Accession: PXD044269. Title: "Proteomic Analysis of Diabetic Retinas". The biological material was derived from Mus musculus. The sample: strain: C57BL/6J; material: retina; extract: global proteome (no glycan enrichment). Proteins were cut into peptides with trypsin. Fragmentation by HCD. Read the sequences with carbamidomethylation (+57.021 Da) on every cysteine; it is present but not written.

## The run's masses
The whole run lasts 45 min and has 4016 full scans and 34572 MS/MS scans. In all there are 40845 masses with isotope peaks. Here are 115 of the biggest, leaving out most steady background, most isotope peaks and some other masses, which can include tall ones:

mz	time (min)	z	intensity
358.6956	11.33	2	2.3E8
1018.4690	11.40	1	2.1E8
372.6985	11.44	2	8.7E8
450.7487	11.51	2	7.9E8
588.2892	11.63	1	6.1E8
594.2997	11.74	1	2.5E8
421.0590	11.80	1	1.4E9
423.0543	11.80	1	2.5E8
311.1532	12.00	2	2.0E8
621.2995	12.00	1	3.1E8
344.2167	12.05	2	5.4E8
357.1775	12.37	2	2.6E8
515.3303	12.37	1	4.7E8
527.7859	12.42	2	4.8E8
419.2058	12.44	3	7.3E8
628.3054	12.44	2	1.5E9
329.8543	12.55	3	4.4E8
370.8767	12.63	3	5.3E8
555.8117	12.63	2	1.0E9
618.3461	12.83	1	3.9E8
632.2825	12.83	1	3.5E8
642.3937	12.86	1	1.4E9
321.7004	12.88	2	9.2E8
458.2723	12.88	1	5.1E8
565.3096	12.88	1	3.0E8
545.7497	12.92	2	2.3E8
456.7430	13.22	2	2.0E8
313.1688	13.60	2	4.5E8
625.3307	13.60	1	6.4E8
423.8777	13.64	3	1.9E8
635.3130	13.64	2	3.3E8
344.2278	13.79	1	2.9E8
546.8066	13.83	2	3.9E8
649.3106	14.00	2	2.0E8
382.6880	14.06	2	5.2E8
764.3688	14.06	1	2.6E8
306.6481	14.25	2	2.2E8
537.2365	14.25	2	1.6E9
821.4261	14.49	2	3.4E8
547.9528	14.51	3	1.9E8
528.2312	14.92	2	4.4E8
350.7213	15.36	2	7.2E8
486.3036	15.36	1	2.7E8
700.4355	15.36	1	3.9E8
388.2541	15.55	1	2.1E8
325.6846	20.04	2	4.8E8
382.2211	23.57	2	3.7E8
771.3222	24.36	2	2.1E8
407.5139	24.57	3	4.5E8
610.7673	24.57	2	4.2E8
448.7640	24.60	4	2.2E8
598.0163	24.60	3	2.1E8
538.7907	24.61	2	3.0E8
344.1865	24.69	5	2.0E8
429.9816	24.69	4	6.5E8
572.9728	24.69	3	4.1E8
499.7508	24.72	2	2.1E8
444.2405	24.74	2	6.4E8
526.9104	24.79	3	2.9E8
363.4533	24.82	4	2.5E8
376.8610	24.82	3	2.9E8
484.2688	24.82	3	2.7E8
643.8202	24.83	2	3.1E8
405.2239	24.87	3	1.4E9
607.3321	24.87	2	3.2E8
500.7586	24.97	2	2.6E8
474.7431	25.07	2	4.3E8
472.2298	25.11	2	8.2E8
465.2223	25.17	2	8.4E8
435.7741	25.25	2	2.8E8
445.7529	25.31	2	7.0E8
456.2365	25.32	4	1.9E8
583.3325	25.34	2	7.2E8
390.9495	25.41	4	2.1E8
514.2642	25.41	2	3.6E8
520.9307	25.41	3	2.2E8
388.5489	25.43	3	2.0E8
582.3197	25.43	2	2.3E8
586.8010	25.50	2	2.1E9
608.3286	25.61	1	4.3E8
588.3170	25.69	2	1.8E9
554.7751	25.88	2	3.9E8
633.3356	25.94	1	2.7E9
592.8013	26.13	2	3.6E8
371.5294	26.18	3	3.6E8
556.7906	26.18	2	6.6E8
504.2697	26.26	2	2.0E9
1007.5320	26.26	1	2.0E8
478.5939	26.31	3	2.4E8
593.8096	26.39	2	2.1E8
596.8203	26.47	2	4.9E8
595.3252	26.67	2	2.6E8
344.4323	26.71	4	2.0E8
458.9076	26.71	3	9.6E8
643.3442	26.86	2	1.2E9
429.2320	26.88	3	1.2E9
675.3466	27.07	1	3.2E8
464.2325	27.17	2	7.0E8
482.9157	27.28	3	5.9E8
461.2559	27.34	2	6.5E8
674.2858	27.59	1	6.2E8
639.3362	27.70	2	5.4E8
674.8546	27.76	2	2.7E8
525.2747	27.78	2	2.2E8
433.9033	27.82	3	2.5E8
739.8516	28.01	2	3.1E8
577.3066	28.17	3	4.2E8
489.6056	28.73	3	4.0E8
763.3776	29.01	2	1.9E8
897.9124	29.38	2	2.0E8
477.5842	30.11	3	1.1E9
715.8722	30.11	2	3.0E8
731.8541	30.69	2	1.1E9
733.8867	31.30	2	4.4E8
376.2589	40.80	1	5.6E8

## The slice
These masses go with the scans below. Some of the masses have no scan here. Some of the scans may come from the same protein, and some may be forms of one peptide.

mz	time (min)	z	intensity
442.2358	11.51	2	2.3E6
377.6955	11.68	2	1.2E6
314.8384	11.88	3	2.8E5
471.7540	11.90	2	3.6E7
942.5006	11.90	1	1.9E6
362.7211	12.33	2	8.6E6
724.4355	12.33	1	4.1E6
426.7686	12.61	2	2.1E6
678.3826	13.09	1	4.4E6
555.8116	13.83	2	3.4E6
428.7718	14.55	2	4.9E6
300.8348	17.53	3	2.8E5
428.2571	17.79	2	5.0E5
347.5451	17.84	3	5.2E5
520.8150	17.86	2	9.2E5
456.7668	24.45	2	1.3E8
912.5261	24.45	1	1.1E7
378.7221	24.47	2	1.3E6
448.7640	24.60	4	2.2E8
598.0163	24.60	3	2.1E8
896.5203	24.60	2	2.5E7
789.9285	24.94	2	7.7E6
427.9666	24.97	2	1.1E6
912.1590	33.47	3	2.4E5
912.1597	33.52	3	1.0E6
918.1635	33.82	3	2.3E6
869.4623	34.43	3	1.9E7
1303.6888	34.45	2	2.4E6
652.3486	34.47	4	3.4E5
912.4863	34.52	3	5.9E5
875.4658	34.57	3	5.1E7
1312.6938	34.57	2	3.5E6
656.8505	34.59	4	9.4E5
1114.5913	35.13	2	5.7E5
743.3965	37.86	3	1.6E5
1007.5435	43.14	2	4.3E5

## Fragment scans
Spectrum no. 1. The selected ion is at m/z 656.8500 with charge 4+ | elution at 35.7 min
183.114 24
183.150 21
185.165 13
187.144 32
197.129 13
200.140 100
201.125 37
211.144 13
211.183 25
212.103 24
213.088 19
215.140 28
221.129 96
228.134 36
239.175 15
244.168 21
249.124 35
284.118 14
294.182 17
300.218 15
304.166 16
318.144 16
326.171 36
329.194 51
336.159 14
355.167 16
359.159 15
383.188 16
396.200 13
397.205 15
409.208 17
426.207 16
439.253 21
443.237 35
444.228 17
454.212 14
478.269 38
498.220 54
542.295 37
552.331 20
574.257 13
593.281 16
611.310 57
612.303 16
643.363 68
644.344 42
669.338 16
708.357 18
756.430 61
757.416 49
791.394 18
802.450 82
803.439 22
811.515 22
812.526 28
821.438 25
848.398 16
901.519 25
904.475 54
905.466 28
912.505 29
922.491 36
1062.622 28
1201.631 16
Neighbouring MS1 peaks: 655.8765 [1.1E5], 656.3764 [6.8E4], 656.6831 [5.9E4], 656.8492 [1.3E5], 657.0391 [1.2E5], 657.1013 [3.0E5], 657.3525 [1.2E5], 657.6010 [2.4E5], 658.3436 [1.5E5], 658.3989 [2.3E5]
Explained peaks:
329.19	y3
443.24	y4
542.30	y5
643.36	y6
756.43	y7
1201.63	y12
211.14	b2
397.21	b4
611.31	b6
708.36	b7
821.44	b8
922.49	b9
426.21	y4-17
478.27	b5-18
593.28	b6-18
803.44	b8-18
904.48	b9-18
183.15	a2
326.17	internal DPL
359.16	internal SDGV
498.22	internal PADVD
Peptide: IPADVDPLTITSSLSSDGVLTVNGPR
Confidence in the match: 0.90
Source protein: Alpha-crystallin B chain (Cryab, P23927)

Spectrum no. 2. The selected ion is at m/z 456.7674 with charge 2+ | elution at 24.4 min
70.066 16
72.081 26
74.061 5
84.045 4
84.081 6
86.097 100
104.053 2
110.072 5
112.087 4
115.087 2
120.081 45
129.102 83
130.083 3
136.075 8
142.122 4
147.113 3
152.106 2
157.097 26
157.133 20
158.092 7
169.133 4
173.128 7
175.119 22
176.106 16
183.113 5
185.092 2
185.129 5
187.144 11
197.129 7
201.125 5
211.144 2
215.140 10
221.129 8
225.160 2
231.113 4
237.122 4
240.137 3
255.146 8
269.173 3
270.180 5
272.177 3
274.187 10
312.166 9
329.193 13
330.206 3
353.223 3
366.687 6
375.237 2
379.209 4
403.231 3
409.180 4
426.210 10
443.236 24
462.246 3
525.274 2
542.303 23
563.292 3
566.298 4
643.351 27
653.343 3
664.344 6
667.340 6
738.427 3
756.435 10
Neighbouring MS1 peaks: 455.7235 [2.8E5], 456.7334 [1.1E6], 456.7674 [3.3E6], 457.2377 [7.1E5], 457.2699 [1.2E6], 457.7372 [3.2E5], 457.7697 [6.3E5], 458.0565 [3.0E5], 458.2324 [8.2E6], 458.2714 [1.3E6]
Relative to scan 1, the neutral mass is about 1711.85 Da lighter. Recurring here: scan 1's y3, y4, y5, y6 and y7.
Explained peaks:
175.12	y1
329.19	y3
443.24	y4
542.30	y5
643.35	y6
756.44	y7
157.10	b2
270.18	b3
158.09	y1-17
255.15	y2-17
312.17	y3-17
426.21	y4-17
525.27	y5-17
129.10	a2
173.13	internal TV-28
183.11	internal TV-18
187.14	internal LT-28
197.13	internal LT-18
201.13	internal TV
215.14	internal LT
70.07	imm P
72.08	imm V
74.06	imm T
86.10	imm L/I
112.09	imm R-17
Peptide: GVLTVNGPR
Confidence in the match: 0.99
Source protein: Alpha-crystallin B chain (Cryab, P23927)

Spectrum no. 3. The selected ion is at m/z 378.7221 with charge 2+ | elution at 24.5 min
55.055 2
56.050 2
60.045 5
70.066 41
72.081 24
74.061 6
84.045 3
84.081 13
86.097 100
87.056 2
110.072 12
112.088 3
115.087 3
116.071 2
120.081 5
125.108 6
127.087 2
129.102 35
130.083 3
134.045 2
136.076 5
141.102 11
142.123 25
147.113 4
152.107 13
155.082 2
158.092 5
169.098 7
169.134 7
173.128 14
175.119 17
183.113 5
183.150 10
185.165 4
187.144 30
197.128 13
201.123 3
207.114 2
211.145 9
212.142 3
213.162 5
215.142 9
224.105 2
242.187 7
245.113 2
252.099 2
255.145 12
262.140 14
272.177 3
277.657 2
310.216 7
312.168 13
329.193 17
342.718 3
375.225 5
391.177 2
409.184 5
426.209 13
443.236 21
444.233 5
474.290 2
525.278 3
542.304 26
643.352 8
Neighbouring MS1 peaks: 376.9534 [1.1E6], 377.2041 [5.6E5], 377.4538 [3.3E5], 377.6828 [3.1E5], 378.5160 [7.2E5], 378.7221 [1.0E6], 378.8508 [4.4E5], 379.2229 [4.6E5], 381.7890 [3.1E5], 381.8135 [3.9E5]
Against scan 2, this peptide measures about 156.09 Da lighter. The two peak together, so the shorter may have broken off the longer in the ion source. The peaks in common include scan 2's y1, y3, y4, y5 and y6.
Explained peaks:
175.12	y1
329.19	y3
443.24	y4
542.30	y5
643.35	y6
215.14	b2
158.09	y1-17
255.15	y2-17
312.17	y3-17
426.21	y4-17
525.28	y5-17
197.13	b2-18
187.14	a2
127.09	internal GP-28
155.08	internal GP
173.13	internal TV-28
183.11	internal TV-18
201.12	internal TV
70.07	imm P
72.08	imm V
74.06	imm T
86.10	imm L/I
87.06	imm N
112.09	imm R-17
Peptide: LTVNGPR
Confidence in the match: 0.99
Source protein: Alpha-crystallin B chain (Cryab, P23927) (or a close relative)

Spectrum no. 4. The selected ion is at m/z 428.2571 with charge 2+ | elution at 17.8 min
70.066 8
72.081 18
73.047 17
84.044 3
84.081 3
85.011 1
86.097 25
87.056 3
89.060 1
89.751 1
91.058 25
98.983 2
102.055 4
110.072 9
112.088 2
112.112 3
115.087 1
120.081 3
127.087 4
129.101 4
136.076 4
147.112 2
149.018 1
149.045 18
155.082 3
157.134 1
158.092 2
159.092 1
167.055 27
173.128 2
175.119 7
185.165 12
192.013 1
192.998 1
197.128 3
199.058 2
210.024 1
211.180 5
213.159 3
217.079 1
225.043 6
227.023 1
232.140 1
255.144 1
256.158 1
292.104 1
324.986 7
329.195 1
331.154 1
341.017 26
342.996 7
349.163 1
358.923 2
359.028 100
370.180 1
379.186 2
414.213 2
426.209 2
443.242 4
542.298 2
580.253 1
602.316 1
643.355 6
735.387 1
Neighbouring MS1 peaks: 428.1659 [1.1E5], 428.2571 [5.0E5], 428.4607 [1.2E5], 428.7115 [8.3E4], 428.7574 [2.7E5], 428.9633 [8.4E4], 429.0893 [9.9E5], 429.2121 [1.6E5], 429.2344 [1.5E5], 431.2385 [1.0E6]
Compared with scan 2, this peptide measures about 57.02 Da lighter. Shared peaks include scan 2's y1, y3, y4, y5 and y6. Moved by the same mass: that scan's b3 to 213.16 (b2 here).
Explained peaks:
175.12	y1
329.20	y3
443.24	y4
542.30	y5
643.36	y6
213.16	b2
158.09	y1-17
255.14	y2-17
426.21	y4-17
185.17	a2
70.07	imm P
72.08	imm V
86.10	imm L/I
87.06	imm N
112.09	imm R-17
Peptide: VLTVNGPR
Confidence in the match: 0.80
Source protein: Alpha-crystallin B chain (Cryab, P23927), if the peptide is right

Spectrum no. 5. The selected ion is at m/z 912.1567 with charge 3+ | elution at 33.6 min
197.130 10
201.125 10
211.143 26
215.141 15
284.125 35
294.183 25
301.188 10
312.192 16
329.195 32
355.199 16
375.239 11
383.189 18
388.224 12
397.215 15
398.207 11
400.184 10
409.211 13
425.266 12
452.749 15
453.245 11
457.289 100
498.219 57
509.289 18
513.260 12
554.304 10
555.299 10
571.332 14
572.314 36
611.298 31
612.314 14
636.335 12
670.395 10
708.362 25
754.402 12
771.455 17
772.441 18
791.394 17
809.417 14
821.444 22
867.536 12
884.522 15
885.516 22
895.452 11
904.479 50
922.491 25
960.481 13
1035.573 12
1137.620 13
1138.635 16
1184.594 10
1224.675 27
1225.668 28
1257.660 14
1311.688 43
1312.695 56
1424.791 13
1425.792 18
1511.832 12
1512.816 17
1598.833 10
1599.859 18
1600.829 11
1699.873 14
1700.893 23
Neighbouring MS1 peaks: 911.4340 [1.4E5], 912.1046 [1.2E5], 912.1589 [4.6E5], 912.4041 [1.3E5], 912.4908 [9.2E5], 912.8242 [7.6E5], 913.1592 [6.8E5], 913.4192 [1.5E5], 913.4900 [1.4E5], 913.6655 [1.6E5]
Relative to scan 1, this peptide measures about 110.08 Da heavier. Recurring here: that scan's b2, b4, b6, b7, b8 and b9. Moved by the same mass: scan 1's y12 to 1311.69 (y13 here).
Explained peaks:
457.29	y4
571.33	y5
670.40	y6
771.46	y7
884.52	y8
1137.62	y11
1224.68	y12
1311.69	y13
1424.79	y14
1511.83	y15
1598.83	y16
1699.87	y17
211.14	b2
397.22	b4
611.30	b6
708.36	b7
821.44	b8
922.49	b9
1035.57	b10
554.30	y5-17
904.48	b9-18
284.13	internal PAD
294.18	internal PLT-18
312.19	internal PLT
498.22	internal PADVD
1312.70	y13 iso1
1425.79	y14 iso1
Peptide: IPADVDPLTITSSLSSD[Dehydrated]GVLTVNGPRK
Confidence in the match: 0.75
Also possible: IPADVDPLTITSSLSS[Dehydrated]DGVLTVNGPRK (0.10)
Source protein: Alpha-crystallin B chain (Cryab, P23927)

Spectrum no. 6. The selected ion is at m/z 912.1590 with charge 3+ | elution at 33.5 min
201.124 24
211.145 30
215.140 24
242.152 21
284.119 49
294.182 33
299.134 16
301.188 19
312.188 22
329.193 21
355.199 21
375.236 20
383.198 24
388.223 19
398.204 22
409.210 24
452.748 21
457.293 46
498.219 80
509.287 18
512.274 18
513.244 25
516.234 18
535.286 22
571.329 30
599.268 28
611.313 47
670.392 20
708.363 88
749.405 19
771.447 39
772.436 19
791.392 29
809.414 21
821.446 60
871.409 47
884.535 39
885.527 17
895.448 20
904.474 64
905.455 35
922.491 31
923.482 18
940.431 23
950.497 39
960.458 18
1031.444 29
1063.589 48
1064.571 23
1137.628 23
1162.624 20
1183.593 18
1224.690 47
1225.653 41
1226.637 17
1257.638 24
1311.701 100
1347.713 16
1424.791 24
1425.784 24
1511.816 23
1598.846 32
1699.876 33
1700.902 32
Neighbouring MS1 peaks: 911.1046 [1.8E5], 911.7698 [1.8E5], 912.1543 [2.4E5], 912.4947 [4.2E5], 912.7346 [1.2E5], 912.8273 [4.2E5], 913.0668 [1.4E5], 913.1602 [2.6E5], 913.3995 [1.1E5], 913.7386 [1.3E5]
Relative to scan 1, this peptide measures about 110.08 Da heavier. The peaks in common include scan 1's b2, b6, b7, b8 and b9. Moved by the same mass: scan 1's y12 to 1311.70 (y13 here).
Explained peaks:
457.29	y4
571.33	y5
670.39	y6
771.45	y7
884.54	y8
1137.63	y11
1224.69	y12
1311.70	y13
1424.79	y14
1511.82	y15
1598.85	y16
1699.88	y17
211.15	b2
611.31	b6
708.36	b7
821.45	b8
922.49	b9
904.47	b9-18
498.22	internal PADVD
1425.78	y14 iso1
Peptide: IPADVDPLTITSSLSSD[Dehydrated]GVLTVNGPRK
Confidence in the match: 0.75
Also possible: IPADVDPLTITSSLSS[Dehydrated]DGVLTVNGPRK (0.10)
Source protein: Alpha-crystallin B chain (Cryab, P23927)

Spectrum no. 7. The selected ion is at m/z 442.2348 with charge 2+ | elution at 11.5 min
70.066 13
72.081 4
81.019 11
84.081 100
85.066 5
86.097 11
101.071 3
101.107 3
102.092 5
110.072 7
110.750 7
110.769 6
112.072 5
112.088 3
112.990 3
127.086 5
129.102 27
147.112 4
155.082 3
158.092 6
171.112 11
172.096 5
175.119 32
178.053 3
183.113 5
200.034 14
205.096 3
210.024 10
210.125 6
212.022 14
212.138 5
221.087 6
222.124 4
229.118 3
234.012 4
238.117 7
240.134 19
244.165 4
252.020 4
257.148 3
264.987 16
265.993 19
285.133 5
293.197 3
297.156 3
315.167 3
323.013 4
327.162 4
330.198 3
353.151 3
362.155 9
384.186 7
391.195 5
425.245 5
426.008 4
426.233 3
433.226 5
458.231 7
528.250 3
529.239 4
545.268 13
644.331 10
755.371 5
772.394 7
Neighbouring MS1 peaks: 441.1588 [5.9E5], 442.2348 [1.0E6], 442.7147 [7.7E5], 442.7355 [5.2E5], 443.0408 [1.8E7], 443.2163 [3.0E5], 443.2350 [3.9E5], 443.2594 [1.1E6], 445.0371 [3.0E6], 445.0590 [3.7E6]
Explained peaks:
175.12	y1
458.23	y4
545.27	y5
644.33	y6
755.37	y7
240.13	b2
426.23	b4
158.09	y1-17
384.19	y3-17
528.25	y5-17
222.12	b2-18
101.11	a1
212.14	a2
433.23	prec-18^2
70.07	imm P
72.08	imm V
84.08	imm K-17
112.09	imm R-17
Peptide: KQ[Ammonia-loss]VSGPER
Confidence in the match: 0.70
Source protein: Alpha-crystallin B chain (Cryab, P23927), if the peptide is right

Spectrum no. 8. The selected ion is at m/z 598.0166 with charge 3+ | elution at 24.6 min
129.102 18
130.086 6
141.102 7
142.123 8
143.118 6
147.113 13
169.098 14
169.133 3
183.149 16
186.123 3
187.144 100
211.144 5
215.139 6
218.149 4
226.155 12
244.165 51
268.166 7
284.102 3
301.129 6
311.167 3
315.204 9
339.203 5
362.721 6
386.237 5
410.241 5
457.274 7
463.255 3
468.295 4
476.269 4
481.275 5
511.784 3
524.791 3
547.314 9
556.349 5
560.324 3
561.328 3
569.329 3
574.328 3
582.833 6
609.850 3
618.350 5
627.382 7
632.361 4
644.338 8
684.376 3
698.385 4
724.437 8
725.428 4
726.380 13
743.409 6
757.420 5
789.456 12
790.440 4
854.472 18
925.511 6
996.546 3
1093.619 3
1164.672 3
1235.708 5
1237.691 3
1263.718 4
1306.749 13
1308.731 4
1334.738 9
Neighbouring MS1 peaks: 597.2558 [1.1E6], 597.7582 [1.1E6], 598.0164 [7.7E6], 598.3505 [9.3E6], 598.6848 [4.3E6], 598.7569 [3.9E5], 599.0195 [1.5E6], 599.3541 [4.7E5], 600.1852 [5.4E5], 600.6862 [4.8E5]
Explained peaks:
147.11	y1
244.17	y2
315.20	y3
386.24	y4
457.27	y5
556.35	y6
627.38	y7
724.44	y8
362.72	y8^2
684.38	y13^2
789.46	y15^2
215.14	b2
129.10	y1-18
130.09	y1-17
226.16	y2-18
574.33	b10-18^2
609.85	b11-18^2
187.14	a2
141.10	internal PA-28
169.10	internal PA
183.15	internal IP-28
211.14	internal IP
268.17	internal PAV
339.20	internal PAVA
410.24	internal PAVAA
468.30	internal PITR
481.28	internal PAVAAA
726.38	internal PITREE
Peptide: TIPITREEKPAVAAAPK
Confidence in the match: 0.99
Source protein: Alpha-crystallin B chain (Cryab, P23927)

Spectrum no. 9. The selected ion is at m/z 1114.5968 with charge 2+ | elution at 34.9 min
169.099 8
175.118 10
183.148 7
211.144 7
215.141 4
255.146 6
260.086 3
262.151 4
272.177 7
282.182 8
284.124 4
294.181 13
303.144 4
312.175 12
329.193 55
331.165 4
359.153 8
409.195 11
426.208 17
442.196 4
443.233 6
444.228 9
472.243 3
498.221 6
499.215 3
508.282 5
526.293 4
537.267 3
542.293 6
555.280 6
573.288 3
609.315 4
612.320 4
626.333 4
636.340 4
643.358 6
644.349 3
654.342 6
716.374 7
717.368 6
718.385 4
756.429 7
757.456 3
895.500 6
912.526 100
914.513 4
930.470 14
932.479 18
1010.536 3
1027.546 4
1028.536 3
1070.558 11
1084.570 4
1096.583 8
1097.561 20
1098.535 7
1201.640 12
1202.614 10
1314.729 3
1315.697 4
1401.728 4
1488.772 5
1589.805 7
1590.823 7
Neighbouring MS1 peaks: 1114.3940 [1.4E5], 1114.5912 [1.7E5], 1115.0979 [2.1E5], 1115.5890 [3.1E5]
Relative to scan 1, the neutral mass is about 396.19 Da lighter. Shared peaks include that scan's y3, y4, y6 and y7. Shifted by that mass: scan 1's b9 to 526.29 (b5 here).
Explained peaks:
175.12	y1
329.19	y3
443.23	y4
643.36	y6
756.43	y7
912.53	y9
1027.55	y10
1401.73	y14
1488.77	y15
1589.81	y16
526.29	b5
1201.64	b12
255.15	y2-17
426.21	y4-17
626.33	y6-17
895.50	y9-17
1010.54	y10-17
1097.56	y11-17
508.28	b5-18
1096.58	b11-18
183.15	internal PL-28
211.14	internal PL
215.14	internal LT
260.09	internal SDG
359.15	internal SDGV
Peptide: VDPLTITSSLSSDGVLTVNGPR
Confidence in the match: 0.99
Source protein: Alpha-crystallin B chain (Cryab, P23927)

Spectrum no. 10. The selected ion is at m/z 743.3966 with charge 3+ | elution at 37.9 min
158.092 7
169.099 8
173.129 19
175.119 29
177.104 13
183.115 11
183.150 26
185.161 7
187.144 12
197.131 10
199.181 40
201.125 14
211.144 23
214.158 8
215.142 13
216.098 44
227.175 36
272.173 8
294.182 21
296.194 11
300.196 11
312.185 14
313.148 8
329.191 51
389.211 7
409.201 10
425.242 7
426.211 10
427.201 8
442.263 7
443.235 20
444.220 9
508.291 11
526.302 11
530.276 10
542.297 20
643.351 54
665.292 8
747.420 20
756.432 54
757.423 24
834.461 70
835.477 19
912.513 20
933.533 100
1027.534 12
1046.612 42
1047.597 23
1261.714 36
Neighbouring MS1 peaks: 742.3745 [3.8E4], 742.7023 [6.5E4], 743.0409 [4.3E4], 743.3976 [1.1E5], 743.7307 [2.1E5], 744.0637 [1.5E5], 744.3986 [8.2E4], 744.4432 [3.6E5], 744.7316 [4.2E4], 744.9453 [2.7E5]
Same neutral mass as scan 9, at another charge, but 3 min later. Recurring here: that scan's y1, y3, y4, y6, y7, y9 and y10.
Explained peaks:
175.12	y1
272.17	y2
329.19	y3
443.24	y4
542.30	y5
643.35	y6
756.43	y7
912.51	y9
1027.53	y10
425.24	b4
158.09	y1-17
426.21	y4-17
Peptide: VDPLTITSSLSSDGVLTVNGPR
Confidence in the match: 0.90
Source protein: Alpha-crystallin B chain (Cryab, P23927)

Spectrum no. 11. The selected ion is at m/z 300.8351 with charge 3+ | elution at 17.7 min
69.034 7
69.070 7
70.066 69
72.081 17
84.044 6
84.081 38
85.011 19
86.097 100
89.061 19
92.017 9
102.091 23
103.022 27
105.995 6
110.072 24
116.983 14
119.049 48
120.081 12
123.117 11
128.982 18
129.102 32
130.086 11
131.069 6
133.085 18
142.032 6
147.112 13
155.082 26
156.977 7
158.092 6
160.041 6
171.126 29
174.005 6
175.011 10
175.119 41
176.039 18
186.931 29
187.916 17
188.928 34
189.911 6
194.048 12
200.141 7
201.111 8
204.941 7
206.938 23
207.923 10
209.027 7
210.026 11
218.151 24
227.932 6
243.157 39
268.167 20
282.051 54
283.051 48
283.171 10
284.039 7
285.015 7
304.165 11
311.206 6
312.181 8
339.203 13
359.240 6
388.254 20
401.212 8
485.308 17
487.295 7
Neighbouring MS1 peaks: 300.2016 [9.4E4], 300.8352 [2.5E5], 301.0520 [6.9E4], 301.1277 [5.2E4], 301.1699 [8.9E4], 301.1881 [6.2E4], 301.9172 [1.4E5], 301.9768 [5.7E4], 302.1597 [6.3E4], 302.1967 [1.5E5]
Explained peaks:
175.12	y1
304.17	y2
401.21	y3
201.11	y3^2
158.09	y1-17
120.08	b2-18^2
339.20	b3-17
70.07	imm P
72.08	imm V
84.04	imm E-18
84.08	imm K-17
Peptide: KQVSGPER
Confidence in the match: 0.90
Source protein: Alpha-crystallin B chain (Cryab, P23927)

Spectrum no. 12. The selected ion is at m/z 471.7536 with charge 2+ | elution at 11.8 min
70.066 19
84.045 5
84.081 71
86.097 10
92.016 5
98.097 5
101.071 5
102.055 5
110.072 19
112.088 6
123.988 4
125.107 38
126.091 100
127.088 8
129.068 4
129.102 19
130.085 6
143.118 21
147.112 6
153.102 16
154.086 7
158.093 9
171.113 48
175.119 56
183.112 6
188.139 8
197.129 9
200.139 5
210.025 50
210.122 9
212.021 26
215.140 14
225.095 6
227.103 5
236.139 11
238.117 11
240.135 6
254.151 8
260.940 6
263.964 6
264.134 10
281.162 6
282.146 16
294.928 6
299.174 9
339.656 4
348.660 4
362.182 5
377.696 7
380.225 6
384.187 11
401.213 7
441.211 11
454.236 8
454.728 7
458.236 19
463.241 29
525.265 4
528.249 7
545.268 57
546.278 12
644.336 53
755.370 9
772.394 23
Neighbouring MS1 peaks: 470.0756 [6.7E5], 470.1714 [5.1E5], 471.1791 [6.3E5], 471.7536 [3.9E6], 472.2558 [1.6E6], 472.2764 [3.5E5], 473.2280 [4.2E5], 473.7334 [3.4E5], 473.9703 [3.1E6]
Explained peaks:
175.12	y1
401.21	y3
458.24	y4
545.27	y5
644.34	y6
772.39	y7
171.11	b1
299.17	b2
158.09	y1-17
384.19	y3-17
441.21	y4-17
264.13	y5-18^2
755.37	y7-17
377.70	y7-18^2
281.16	b2-18
282.15	b2-17
380.23	b3-18
525.27	b5-17
143.12	a1
463.24	prec-17^2
227.10	internal PE
70.07	imm P
84.05	imm E-18
84.08	imm K-17
101.07	imm Q
102.06	imm E
112.09	imm R-17
Peptide: [Acetyl]-KQVSGPER
Confidence in the match: 0.90
Source protein: Alpha-crystallin B chain (Cryab, P23927)

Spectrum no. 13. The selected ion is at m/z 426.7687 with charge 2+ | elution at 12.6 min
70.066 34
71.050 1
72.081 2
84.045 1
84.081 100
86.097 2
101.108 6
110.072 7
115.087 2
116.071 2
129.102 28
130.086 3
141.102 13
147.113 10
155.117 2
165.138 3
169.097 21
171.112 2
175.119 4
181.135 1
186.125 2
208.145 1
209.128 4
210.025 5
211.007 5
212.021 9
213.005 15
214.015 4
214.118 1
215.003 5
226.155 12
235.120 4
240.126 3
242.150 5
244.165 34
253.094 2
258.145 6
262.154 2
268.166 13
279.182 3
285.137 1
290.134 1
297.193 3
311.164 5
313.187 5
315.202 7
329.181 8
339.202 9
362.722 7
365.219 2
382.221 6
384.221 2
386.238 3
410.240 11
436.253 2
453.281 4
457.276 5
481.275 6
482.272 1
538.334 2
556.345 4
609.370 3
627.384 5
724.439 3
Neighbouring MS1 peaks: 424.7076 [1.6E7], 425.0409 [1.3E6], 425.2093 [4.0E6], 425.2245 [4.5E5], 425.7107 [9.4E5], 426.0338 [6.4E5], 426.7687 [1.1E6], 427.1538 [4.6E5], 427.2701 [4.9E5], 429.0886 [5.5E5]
Relative to scan 8, the neutral mass is about 939.51 Da lighter. Shared peaks include scan 8's y2, y3, y4, y5, y6, y7, y8 and y8^2.
Explained peaks:
147.11	y1
244.17	y2
315.20	y3
386.24	y4
457.28	y5
556.35	y6
627.38	y7
724.44	y8
362.72	y8^2
226.16	b2
297.19	b3
538.33	b6
609.37	b7
129.10	y1-18
130.09	y1-17
208.15	b2-18
209.13	b2-17
279.18	b3-18
101.11	a1
214.12	internal AAA
242.15	internal AVA
268.17	internal PAV
313.19	internal AVAA
339.20	internal PAVA
410.24	internal PAVAA
481.28	internal PAVAAA
70.07	imm P
72.08	imm V
84.08	imm K-17
Peptide: KPAVAAAPK
Confidence in the match: 0.99
Source protein: Alpha-crystallin B chain (Cryab, P23927)

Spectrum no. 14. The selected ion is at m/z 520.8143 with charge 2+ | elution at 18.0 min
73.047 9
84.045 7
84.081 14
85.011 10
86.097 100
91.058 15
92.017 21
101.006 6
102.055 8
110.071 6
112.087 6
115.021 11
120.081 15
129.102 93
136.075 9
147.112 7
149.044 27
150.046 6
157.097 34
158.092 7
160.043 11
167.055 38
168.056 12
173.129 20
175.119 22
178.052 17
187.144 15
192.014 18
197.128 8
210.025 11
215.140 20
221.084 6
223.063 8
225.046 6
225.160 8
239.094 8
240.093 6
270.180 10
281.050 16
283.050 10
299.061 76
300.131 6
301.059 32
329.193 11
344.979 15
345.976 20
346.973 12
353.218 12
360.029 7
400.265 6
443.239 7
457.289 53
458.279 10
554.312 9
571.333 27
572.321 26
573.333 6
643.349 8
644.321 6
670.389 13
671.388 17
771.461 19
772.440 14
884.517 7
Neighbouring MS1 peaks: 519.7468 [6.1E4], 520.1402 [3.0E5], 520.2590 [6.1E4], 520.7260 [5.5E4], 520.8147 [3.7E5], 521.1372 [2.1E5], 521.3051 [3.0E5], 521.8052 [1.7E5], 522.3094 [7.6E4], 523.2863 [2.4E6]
Relative to scan 2, the neutral mass is about 128.09 Da heavier. Shared peaks include that scan's b2 and b3. Moved by the same mass: that scan's y3 to 457.29 (y4 here), y4 to 571.33 (y5 here), y5 to 670.39 (y6 here), y6 to 771.46 (y7 here), y7 to 884.52 (y8 here).
Explained peaks:
147.11	y1
400.27	y3
457.29	y4
571.33	y5
670.39	y6
771.46	y7
884.52	y8
157.10	b2
270.18	b3
554.31	y5-17
353.22	b4-18
129.10	a2
84.08	imm K-17
86.10	imm L/I
112.09	imm R-17
Peptide: GVLTVNGPRK
Confidence in the match: 0.99
Source protein: Alpha-crystallin B chain (Cryab, P23927)

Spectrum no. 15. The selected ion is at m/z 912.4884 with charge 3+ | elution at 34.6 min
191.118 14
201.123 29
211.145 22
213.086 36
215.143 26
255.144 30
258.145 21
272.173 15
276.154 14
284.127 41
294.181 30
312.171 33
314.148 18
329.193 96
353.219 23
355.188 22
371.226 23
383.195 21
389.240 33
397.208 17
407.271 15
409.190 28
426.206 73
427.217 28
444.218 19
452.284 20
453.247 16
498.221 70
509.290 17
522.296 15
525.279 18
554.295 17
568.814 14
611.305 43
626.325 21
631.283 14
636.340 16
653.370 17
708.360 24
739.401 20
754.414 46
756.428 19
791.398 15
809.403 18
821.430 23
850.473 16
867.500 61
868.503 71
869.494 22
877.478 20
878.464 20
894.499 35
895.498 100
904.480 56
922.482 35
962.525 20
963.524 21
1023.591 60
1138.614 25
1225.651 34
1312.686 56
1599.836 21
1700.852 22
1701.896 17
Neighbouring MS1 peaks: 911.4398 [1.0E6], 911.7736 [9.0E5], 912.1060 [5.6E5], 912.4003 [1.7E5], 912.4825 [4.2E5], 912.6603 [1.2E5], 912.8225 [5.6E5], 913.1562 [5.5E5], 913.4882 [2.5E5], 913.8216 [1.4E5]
Compared with scan 1, this peptide measures about 111.07 Da heavier. Shared peaks include that scan's b2, b4, b6, b7, b8 and b9. Shifted by that mass: scan 1's y5 to 653.37 (y6 here), y7 to 867.50 (y8 here), y12 to 1312.69 (y13 here).
Explained peaks:
554.30	y5
653.37	y6
754.41	y7
867.50	y8
1023.59	y10
1138.61	y11
1225.65	y12
1312.69	y13
1599.84	y16
1700.85	y17
211.15	b2
397.21	b4
611.31	b6
708.36	b7
821.43	b8
922.48	b9
636.34	y6-17
850.47	y8-17
904.48	b9-18
371.23	internal GVLT
427.22	internal DPLT
498.22	internal PADVD
Peptide: IPADVDPLTITSSLSSDGVLTVN[Ammonia-loss]GPRK
Confidence in the match: 0.65
Source protein: Alpha-crystallin B chain (Cryab, P23927), if the peptide is right

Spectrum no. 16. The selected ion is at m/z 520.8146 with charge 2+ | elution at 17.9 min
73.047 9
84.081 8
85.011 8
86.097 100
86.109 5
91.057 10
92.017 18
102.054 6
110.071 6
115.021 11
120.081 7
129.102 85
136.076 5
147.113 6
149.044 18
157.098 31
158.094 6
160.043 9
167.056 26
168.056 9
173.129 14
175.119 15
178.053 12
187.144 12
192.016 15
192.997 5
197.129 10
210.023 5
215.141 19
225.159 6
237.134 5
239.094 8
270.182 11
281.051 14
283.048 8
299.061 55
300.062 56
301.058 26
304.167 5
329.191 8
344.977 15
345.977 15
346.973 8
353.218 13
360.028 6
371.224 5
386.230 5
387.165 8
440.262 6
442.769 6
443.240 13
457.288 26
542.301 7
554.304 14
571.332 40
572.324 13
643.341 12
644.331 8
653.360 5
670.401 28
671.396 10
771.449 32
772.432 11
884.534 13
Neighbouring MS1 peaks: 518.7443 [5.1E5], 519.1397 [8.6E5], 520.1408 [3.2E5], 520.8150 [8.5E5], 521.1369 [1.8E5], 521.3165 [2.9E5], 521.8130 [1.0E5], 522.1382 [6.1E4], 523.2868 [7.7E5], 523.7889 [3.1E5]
Same precursor as scan 14 and at about the same time. The peaks in common include scan 14's b2, b3, y1, y4, y5, y6, y7 and y8.
Explained peaks:
147.11	y1
457.29	y4
571.33	y5
670.40	y6
771.45	y7
386.23	y7^2
884.53	y8
442.77	y8^2
157.10	b2
270.18	b3
440.26	y4-17
554.30	y5-17
353.22	b4-18
129.10	a2
187.14	internal LT-28
197.13	internal LT-18
215.14	internal LT
84.08	imm K-17
86.10	imm L/I
Peptide: GVLTVNGPRK
Confidence in the match: 0.99
Source protein: Alpha-crystallin B chain (Cryab, P23927)

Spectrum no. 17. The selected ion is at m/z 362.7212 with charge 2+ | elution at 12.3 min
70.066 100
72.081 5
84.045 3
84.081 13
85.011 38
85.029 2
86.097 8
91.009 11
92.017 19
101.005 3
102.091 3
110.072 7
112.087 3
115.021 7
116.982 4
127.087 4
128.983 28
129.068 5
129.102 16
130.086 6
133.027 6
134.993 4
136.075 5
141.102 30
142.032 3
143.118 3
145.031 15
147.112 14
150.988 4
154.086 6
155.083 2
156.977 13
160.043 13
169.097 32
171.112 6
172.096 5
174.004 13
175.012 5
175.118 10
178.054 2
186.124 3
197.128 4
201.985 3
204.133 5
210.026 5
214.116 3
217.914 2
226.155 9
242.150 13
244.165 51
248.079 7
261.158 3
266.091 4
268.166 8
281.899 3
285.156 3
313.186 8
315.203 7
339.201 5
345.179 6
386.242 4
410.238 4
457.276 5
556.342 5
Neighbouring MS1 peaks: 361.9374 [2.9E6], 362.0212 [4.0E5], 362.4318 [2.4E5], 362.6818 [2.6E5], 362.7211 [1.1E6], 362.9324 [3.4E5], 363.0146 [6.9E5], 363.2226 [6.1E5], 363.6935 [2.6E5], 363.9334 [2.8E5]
Compared with scan 13, the neutral mass is about 128.10 Da lighter. Shared peaks include scan 13's y1, y2, y3, y4, y5 and y6. Shifted by that mass: that scan's b3 to 169.10 (b2 here), b6 to 410.24 (b5 here).
Explained peaks:
147.11	y1
244.17	y2
315.20	y3
386.24	y4
457.28	y5
556.34	y6
169.10	b2
268.17	b3
339.20	b4
410.24	b5
129.10	y1-18
130.09	y1-17
226.16	y2-18
141.10	a2
143.12	internal AV-28
171.11	internal AV
214.12	internal AAA
242.15	internal AVA
313.19	internal AVAA
70.07	imm P
72.08	imm V
84.08	imm K-17
Peptide: PAVAAAPK
Confidence in the match: 0.99
Source protein: Alpha-crystallin B chain (Cryab, P23927)

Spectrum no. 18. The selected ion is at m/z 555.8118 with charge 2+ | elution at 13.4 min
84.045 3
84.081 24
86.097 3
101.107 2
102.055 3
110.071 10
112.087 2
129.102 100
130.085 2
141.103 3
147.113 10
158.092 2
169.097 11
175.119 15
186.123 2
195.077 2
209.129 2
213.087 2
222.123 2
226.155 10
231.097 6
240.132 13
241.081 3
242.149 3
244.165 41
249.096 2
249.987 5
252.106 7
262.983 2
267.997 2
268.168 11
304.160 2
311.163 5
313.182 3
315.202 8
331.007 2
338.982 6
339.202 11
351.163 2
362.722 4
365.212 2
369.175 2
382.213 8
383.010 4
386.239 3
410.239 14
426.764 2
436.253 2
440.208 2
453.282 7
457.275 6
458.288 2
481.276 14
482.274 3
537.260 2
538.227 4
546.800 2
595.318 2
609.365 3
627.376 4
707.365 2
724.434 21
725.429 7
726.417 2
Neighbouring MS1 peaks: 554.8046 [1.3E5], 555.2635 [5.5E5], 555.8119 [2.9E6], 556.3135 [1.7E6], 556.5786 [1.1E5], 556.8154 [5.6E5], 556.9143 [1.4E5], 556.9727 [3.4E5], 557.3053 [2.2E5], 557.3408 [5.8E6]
Compared with scan 13, the neutral mass is about 258.09 Da heavier. Recurring here: that scan's y1, y2, y3, y4, y5, y7, y8 and y8^2.
Explained peaks:
147.11	y1
244.17	y2
315.20	y3
386.24	y4
457.28	y5
627.38	y7
724.43	y8
362.72	y8^2
426.76	y9^2
129.10	y1-18
130.09	y1-17
226.16	y2-18
241.08	b2-18
369.18	b3-18
537.26	b5-18
707.37	b7-18
102.06	a1
231.10	a2
546.80	prec-18^2
240.13	internal AAP
242.15	internal AVA
268.17	internal PAV
339.20	internal PAVA
410.24	internal PAVAA
481.28	internal PAVAAA
84.05	imm E-18
84.08	imm K-17
101.11	imm K
Peptide: EEKPAVAAAPK
Confidence in the match: 0.99
Source protein: Alpha-crystallin B chain (Cryab, P23927)

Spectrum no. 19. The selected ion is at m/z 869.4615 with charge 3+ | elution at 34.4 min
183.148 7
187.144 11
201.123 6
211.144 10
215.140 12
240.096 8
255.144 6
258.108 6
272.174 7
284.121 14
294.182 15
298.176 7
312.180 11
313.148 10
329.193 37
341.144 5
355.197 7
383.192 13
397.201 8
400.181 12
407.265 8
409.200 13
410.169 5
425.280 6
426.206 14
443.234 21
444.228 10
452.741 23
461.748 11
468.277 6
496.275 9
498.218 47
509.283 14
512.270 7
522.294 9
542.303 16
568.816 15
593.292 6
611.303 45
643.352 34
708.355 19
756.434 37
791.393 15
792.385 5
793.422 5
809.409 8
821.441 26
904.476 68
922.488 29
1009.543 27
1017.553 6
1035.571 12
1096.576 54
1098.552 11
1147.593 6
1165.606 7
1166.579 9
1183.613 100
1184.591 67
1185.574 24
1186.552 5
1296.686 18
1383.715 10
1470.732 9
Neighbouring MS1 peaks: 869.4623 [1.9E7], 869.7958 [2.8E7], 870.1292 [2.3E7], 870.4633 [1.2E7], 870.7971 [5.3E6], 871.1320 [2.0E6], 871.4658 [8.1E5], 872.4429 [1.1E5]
Relative to scan 1, the neutral mass is about 18.01 Da lighter. The peaks in common include scan 1's b7, b8, b9, y3, y4, y5, y6 and y7. Moved by the same mass: that scan's y12 to 1183.61.
Explained peaks:
272.17	y2
329.19	y3
443.23	y4
542.30	y5
643.35	y6
756.43	y7
1009.54	y10
1096.58	y11
1183.61	y12
1296.69	y13
1383.72	y14
211.14	b2
496.28	b5
611.30	b6
708.36	b7
821.44	b8
922.49	b9
1035.57	b10
255.14	y2-17
426.21	y4-17
1165.61	y12-18
1166.58	y12-17
593.29	b6-18
904.48	b9-18
1017.55	b10-18
183.15	a2
187.14	internal LT-28
201.12	internal SL
215.14	internal LT
284.12	internal PAD
341.14	internal SD[Dehydrated]GV
383.19	internal PADV
498.22	internal PADVD
Peptide: IPADVDPLTITSSLSSD[Dehydrated]GVLTVNGPR
Confidence in the match: 0.85
Source protein: Alpha-crystallin B chain (Cryab, P23927)

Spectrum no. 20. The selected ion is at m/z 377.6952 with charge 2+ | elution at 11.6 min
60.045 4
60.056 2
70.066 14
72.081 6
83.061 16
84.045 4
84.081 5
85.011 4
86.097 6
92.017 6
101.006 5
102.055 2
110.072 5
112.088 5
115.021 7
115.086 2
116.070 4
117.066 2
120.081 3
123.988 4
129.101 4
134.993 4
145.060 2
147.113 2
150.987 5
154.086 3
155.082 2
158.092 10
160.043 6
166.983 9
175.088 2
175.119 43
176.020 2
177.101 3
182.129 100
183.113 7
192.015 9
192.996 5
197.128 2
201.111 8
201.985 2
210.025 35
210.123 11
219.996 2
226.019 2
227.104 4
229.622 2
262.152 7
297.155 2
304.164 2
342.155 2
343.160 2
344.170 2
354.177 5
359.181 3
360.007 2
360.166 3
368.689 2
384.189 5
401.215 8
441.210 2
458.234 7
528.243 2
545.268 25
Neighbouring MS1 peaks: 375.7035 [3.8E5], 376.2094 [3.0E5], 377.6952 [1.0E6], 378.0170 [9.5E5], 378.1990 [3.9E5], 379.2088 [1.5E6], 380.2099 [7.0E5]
Explained peaks: none made
Peptide: not identified

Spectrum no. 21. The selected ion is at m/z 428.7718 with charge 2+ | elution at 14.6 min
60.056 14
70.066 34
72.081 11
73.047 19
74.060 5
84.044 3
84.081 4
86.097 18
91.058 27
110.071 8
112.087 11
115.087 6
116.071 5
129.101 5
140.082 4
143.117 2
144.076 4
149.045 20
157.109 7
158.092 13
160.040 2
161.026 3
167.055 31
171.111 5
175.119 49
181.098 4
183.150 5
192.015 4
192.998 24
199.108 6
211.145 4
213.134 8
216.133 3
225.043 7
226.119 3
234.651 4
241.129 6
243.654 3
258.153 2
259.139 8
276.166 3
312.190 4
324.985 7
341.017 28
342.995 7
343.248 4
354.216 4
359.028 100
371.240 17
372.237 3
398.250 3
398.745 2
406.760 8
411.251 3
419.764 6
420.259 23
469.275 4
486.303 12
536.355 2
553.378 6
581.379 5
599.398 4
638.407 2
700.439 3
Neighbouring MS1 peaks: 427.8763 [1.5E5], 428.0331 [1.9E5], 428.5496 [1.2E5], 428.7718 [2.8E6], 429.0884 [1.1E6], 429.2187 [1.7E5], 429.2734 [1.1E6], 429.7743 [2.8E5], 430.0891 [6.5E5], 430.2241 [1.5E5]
Explained peaks:
175.12	y1
276.17	y2
486.30	y4
243.65	y4^2
599.40	y5
700.44	y6
258.15	b2
371.24	b3
234.65	b4^2
581.38	b5
157.11	y1-18
158.09	y1-17
259.14	y2-17
469.28	y4-17
241.13	b2-17
354.22	b3-17
343.25	a3
553.38	a5
419.76	prec-18^2
420.26	prec-17^2
312.19	internal TIP
70.07	imm P
74.06	imm T
86.10	imm L/I
112.09	imm R-17
Peptide: RTIPITR
Confidence in the match: 0.99
Source protein: Alpha-crystallin B chain (Cryab, P23927)

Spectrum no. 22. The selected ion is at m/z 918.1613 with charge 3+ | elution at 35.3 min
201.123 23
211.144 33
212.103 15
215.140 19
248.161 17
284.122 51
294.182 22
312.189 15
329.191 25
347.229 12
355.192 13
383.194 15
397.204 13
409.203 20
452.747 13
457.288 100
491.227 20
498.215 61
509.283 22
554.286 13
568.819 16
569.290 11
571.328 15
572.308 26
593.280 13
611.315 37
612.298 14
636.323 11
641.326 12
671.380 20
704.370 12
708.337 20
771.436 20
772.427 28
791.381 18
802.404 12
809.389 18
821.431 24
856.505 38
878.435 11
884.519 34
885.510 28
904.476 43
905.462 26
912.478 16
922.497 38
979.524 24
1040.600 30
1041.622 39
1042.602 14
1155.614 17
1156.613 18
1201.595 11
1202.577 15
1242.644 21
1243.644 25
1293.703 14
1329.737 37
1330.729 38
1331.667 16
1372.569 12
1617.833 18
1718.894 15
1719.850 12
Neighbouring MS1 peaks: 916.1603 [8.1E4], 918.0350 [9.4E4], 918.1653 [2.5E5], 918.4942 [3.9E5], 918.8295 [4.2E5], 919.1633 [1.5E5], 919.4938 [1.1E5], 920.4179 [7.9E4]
Against scan 1, this peptide measures about 128.09 Da heavier. The peaks in common include scan 1's b2, b4, b6, b8 and b9. Moved by the same mass: scan 1's y3 to 457.29 (y4 here), y4 to 571.33 (y5 here), y6 to 771.44 (y7 here), y7 to 884.52 (y8 here), y12 to 1329.74 (y13 here).
Explained peaks:
457.29	y4
571.33	y5
771.44	y7
884.52	y8
1040.60	y10
1329.74	y13
211.14	b2
397.20	b4
611.32	b6
821.43	b8
922.50	b9
593.28	b6-18
904.48	b9-18
912.48	prec-17^3
284.12	internal PAD
294.18	internal PLT-18
312.19	internal PLT
498.22	internal PADVD
1330.73	y13 iso1
Peptide: IPADVDPLTITSSLSSDGVLTVNGPRK
Confidence in the match: 0.90
Source protein: Alpha-crystallin B chain (Cryab, P23927)

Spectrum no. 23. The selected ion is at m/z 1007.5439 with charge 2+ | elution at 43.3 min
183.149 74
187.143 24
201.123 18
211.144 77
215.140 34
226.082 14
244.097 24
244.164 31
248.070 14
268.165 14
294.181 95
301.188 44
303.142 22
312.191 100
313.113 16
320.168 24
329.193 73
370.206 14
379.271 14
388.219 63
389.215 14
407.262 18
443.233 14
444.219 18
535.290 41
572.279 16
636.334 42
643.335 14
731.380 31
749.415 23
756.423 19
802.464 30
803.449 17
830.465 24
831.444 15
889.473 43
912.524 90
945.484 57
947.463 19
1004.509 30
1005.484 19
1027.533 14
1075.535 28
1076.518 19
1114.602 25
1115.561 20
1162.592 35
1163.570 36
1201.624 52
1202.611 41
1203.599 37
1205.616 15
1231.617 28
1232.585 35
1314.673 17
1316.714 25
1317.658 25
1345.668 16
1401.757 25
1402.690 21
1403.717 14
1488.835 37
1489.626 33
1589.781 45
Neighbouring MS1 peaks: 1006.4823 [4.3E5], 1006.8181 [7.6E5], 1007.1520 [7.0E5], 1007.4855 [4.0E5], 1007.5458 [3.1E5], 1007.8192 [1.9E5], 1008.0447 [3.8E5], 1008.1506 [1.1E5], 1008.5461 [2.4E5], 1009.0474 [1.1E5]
Against scan 10, the neutral mass is about 214.09 Da lighter. The peaks in common include scan 10's y3, y4, y7, y9 and y10. Shifted by that mass: scan 10's b4 to 211.14 (b2 here).
Explained peaks:
329.19	y3
443.23	y4
756.42	y7
912.52	y9
1027.53	y10
1114.60	y11
1201.62	y12
1401.76	y14
211.14	b2
312.19	b3
294.18	b3-18
407.26	b4-18
183.15	a2
Peptide: PLTITSSLSSDGVLTVNGPR
Confidence in the match: 0.99
Source protein: Alpha-crystallin B chain (Cryab, P23927)

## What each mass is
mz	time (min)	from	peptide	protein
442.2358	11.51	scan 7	KQ[Ammonia-loss]VSGPER (uncertain)	Cryab, if the peptide is right
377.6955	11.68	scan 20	unknown	-
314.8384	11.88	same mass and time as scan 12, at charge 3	[Acetyl]-KQVSGPER	Cryab
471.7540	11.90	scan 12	[Acetyl]-KQVSGPER	Cryab
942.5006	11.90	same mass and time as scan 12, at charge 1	[Acetyl]-KQVSGPER	Cryab
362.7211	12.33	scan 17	PAVAAAPK	Cryab
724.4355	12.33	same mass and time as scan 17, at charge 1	PAVAAAPK	Cryab
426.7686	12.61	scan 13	KPAVAAAPK	Cryab
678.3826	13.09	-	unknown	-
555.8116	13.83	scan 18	EEKPAVAAAPK	Cryab
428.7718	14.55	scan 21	RTIPITR	Cryab
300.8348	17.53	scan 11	KQVSGPER	Cryab
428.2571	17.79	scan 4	VLTVNGPR (uncertain)	Cryab, if the peptide is right
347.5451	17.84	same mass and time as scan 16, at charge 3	GVLTVNGPRK	Cryab
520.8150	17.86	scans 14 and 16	GVLTVNGPRK	Cryab
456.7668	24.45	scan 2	GVLTVNGPR	Cryab
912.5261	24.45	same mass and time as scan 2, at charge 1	GVLTVNGPR	Cryab
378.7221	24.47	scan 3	LTVNGPR	Cryab (or a close relative)
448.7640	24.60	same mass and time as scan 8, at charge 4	TIPITREEKPAVAAAPK	Cryab
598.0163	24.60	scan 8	TIPITREEKPAVAAAPK	Cryab
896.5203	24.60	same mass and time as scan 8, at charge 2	TIPITREEKPAVAAAPK	Cryab
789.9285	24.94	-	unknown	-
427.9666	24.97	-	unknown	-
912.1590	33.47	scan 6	IPADVDPLTITSSLSSD[Dehydrated]GVLTVNGPRK (site uncertain)	Cryab
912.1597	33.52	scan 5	IPADVDPLTITSSLSSD[Dehydrated]GVLTVNGPRK (site uncertain)	Cryab
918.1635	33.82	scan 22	IPADVDPLTITSSLSSDGVLTVNGPRK	Cryab
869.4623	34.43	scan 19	IPADVDPLTITSSLSSD[Dehydrated]GVLTVNGPR	Cryab
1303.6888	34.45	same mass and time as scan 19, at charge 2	IPADVDPLTITSSLSSD[Dehydrated]GVLTVNGPR	Cryab
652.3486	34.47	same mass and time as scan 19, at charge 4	IPADVDPLTITSSLSSD[Dehydrated]GVLTVNGPR	Cryab
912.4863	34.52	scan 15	IPADVDPLTITSSLSSDGVLTVN[Ammonia-loss]GPRK (uncertain)	Cryab, if the peptide is right
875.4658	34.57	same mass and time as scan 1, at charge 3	IPADVDPLTITSSLSSDGVLTVNGPR	Cryab
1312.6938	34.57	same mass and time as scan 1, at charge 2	IPADVDPLTITSSLSSDGVLTVNGPR	Cryab
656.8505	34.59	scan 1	IPADVDPLTITSSLSSDGVLTVNGPR	Cryab
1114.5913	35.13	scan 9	VDPLTITSSLSSDGVLTVNGPR	Cryab
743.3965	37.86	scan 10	VDPLTITSSLSSDGVLTVNGPR	Cryab
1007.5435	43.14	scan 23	PLTITSSLSSDGVLTVNGPR	Cryab

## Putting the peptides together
- Scans 1, 2, 3, 5, 6, 8, 9, 10, 11, 12, 13, 14, 16, 17, 18, 19, 21, 22 and 23: 13 peptides of Alpha-crystallin B chain (Cryab, P23927). These scans cover residues 124-174 of its 175 residues. 1 of the peptides could also come from a close relative. Scans 4, 7 and 15 may belong here too.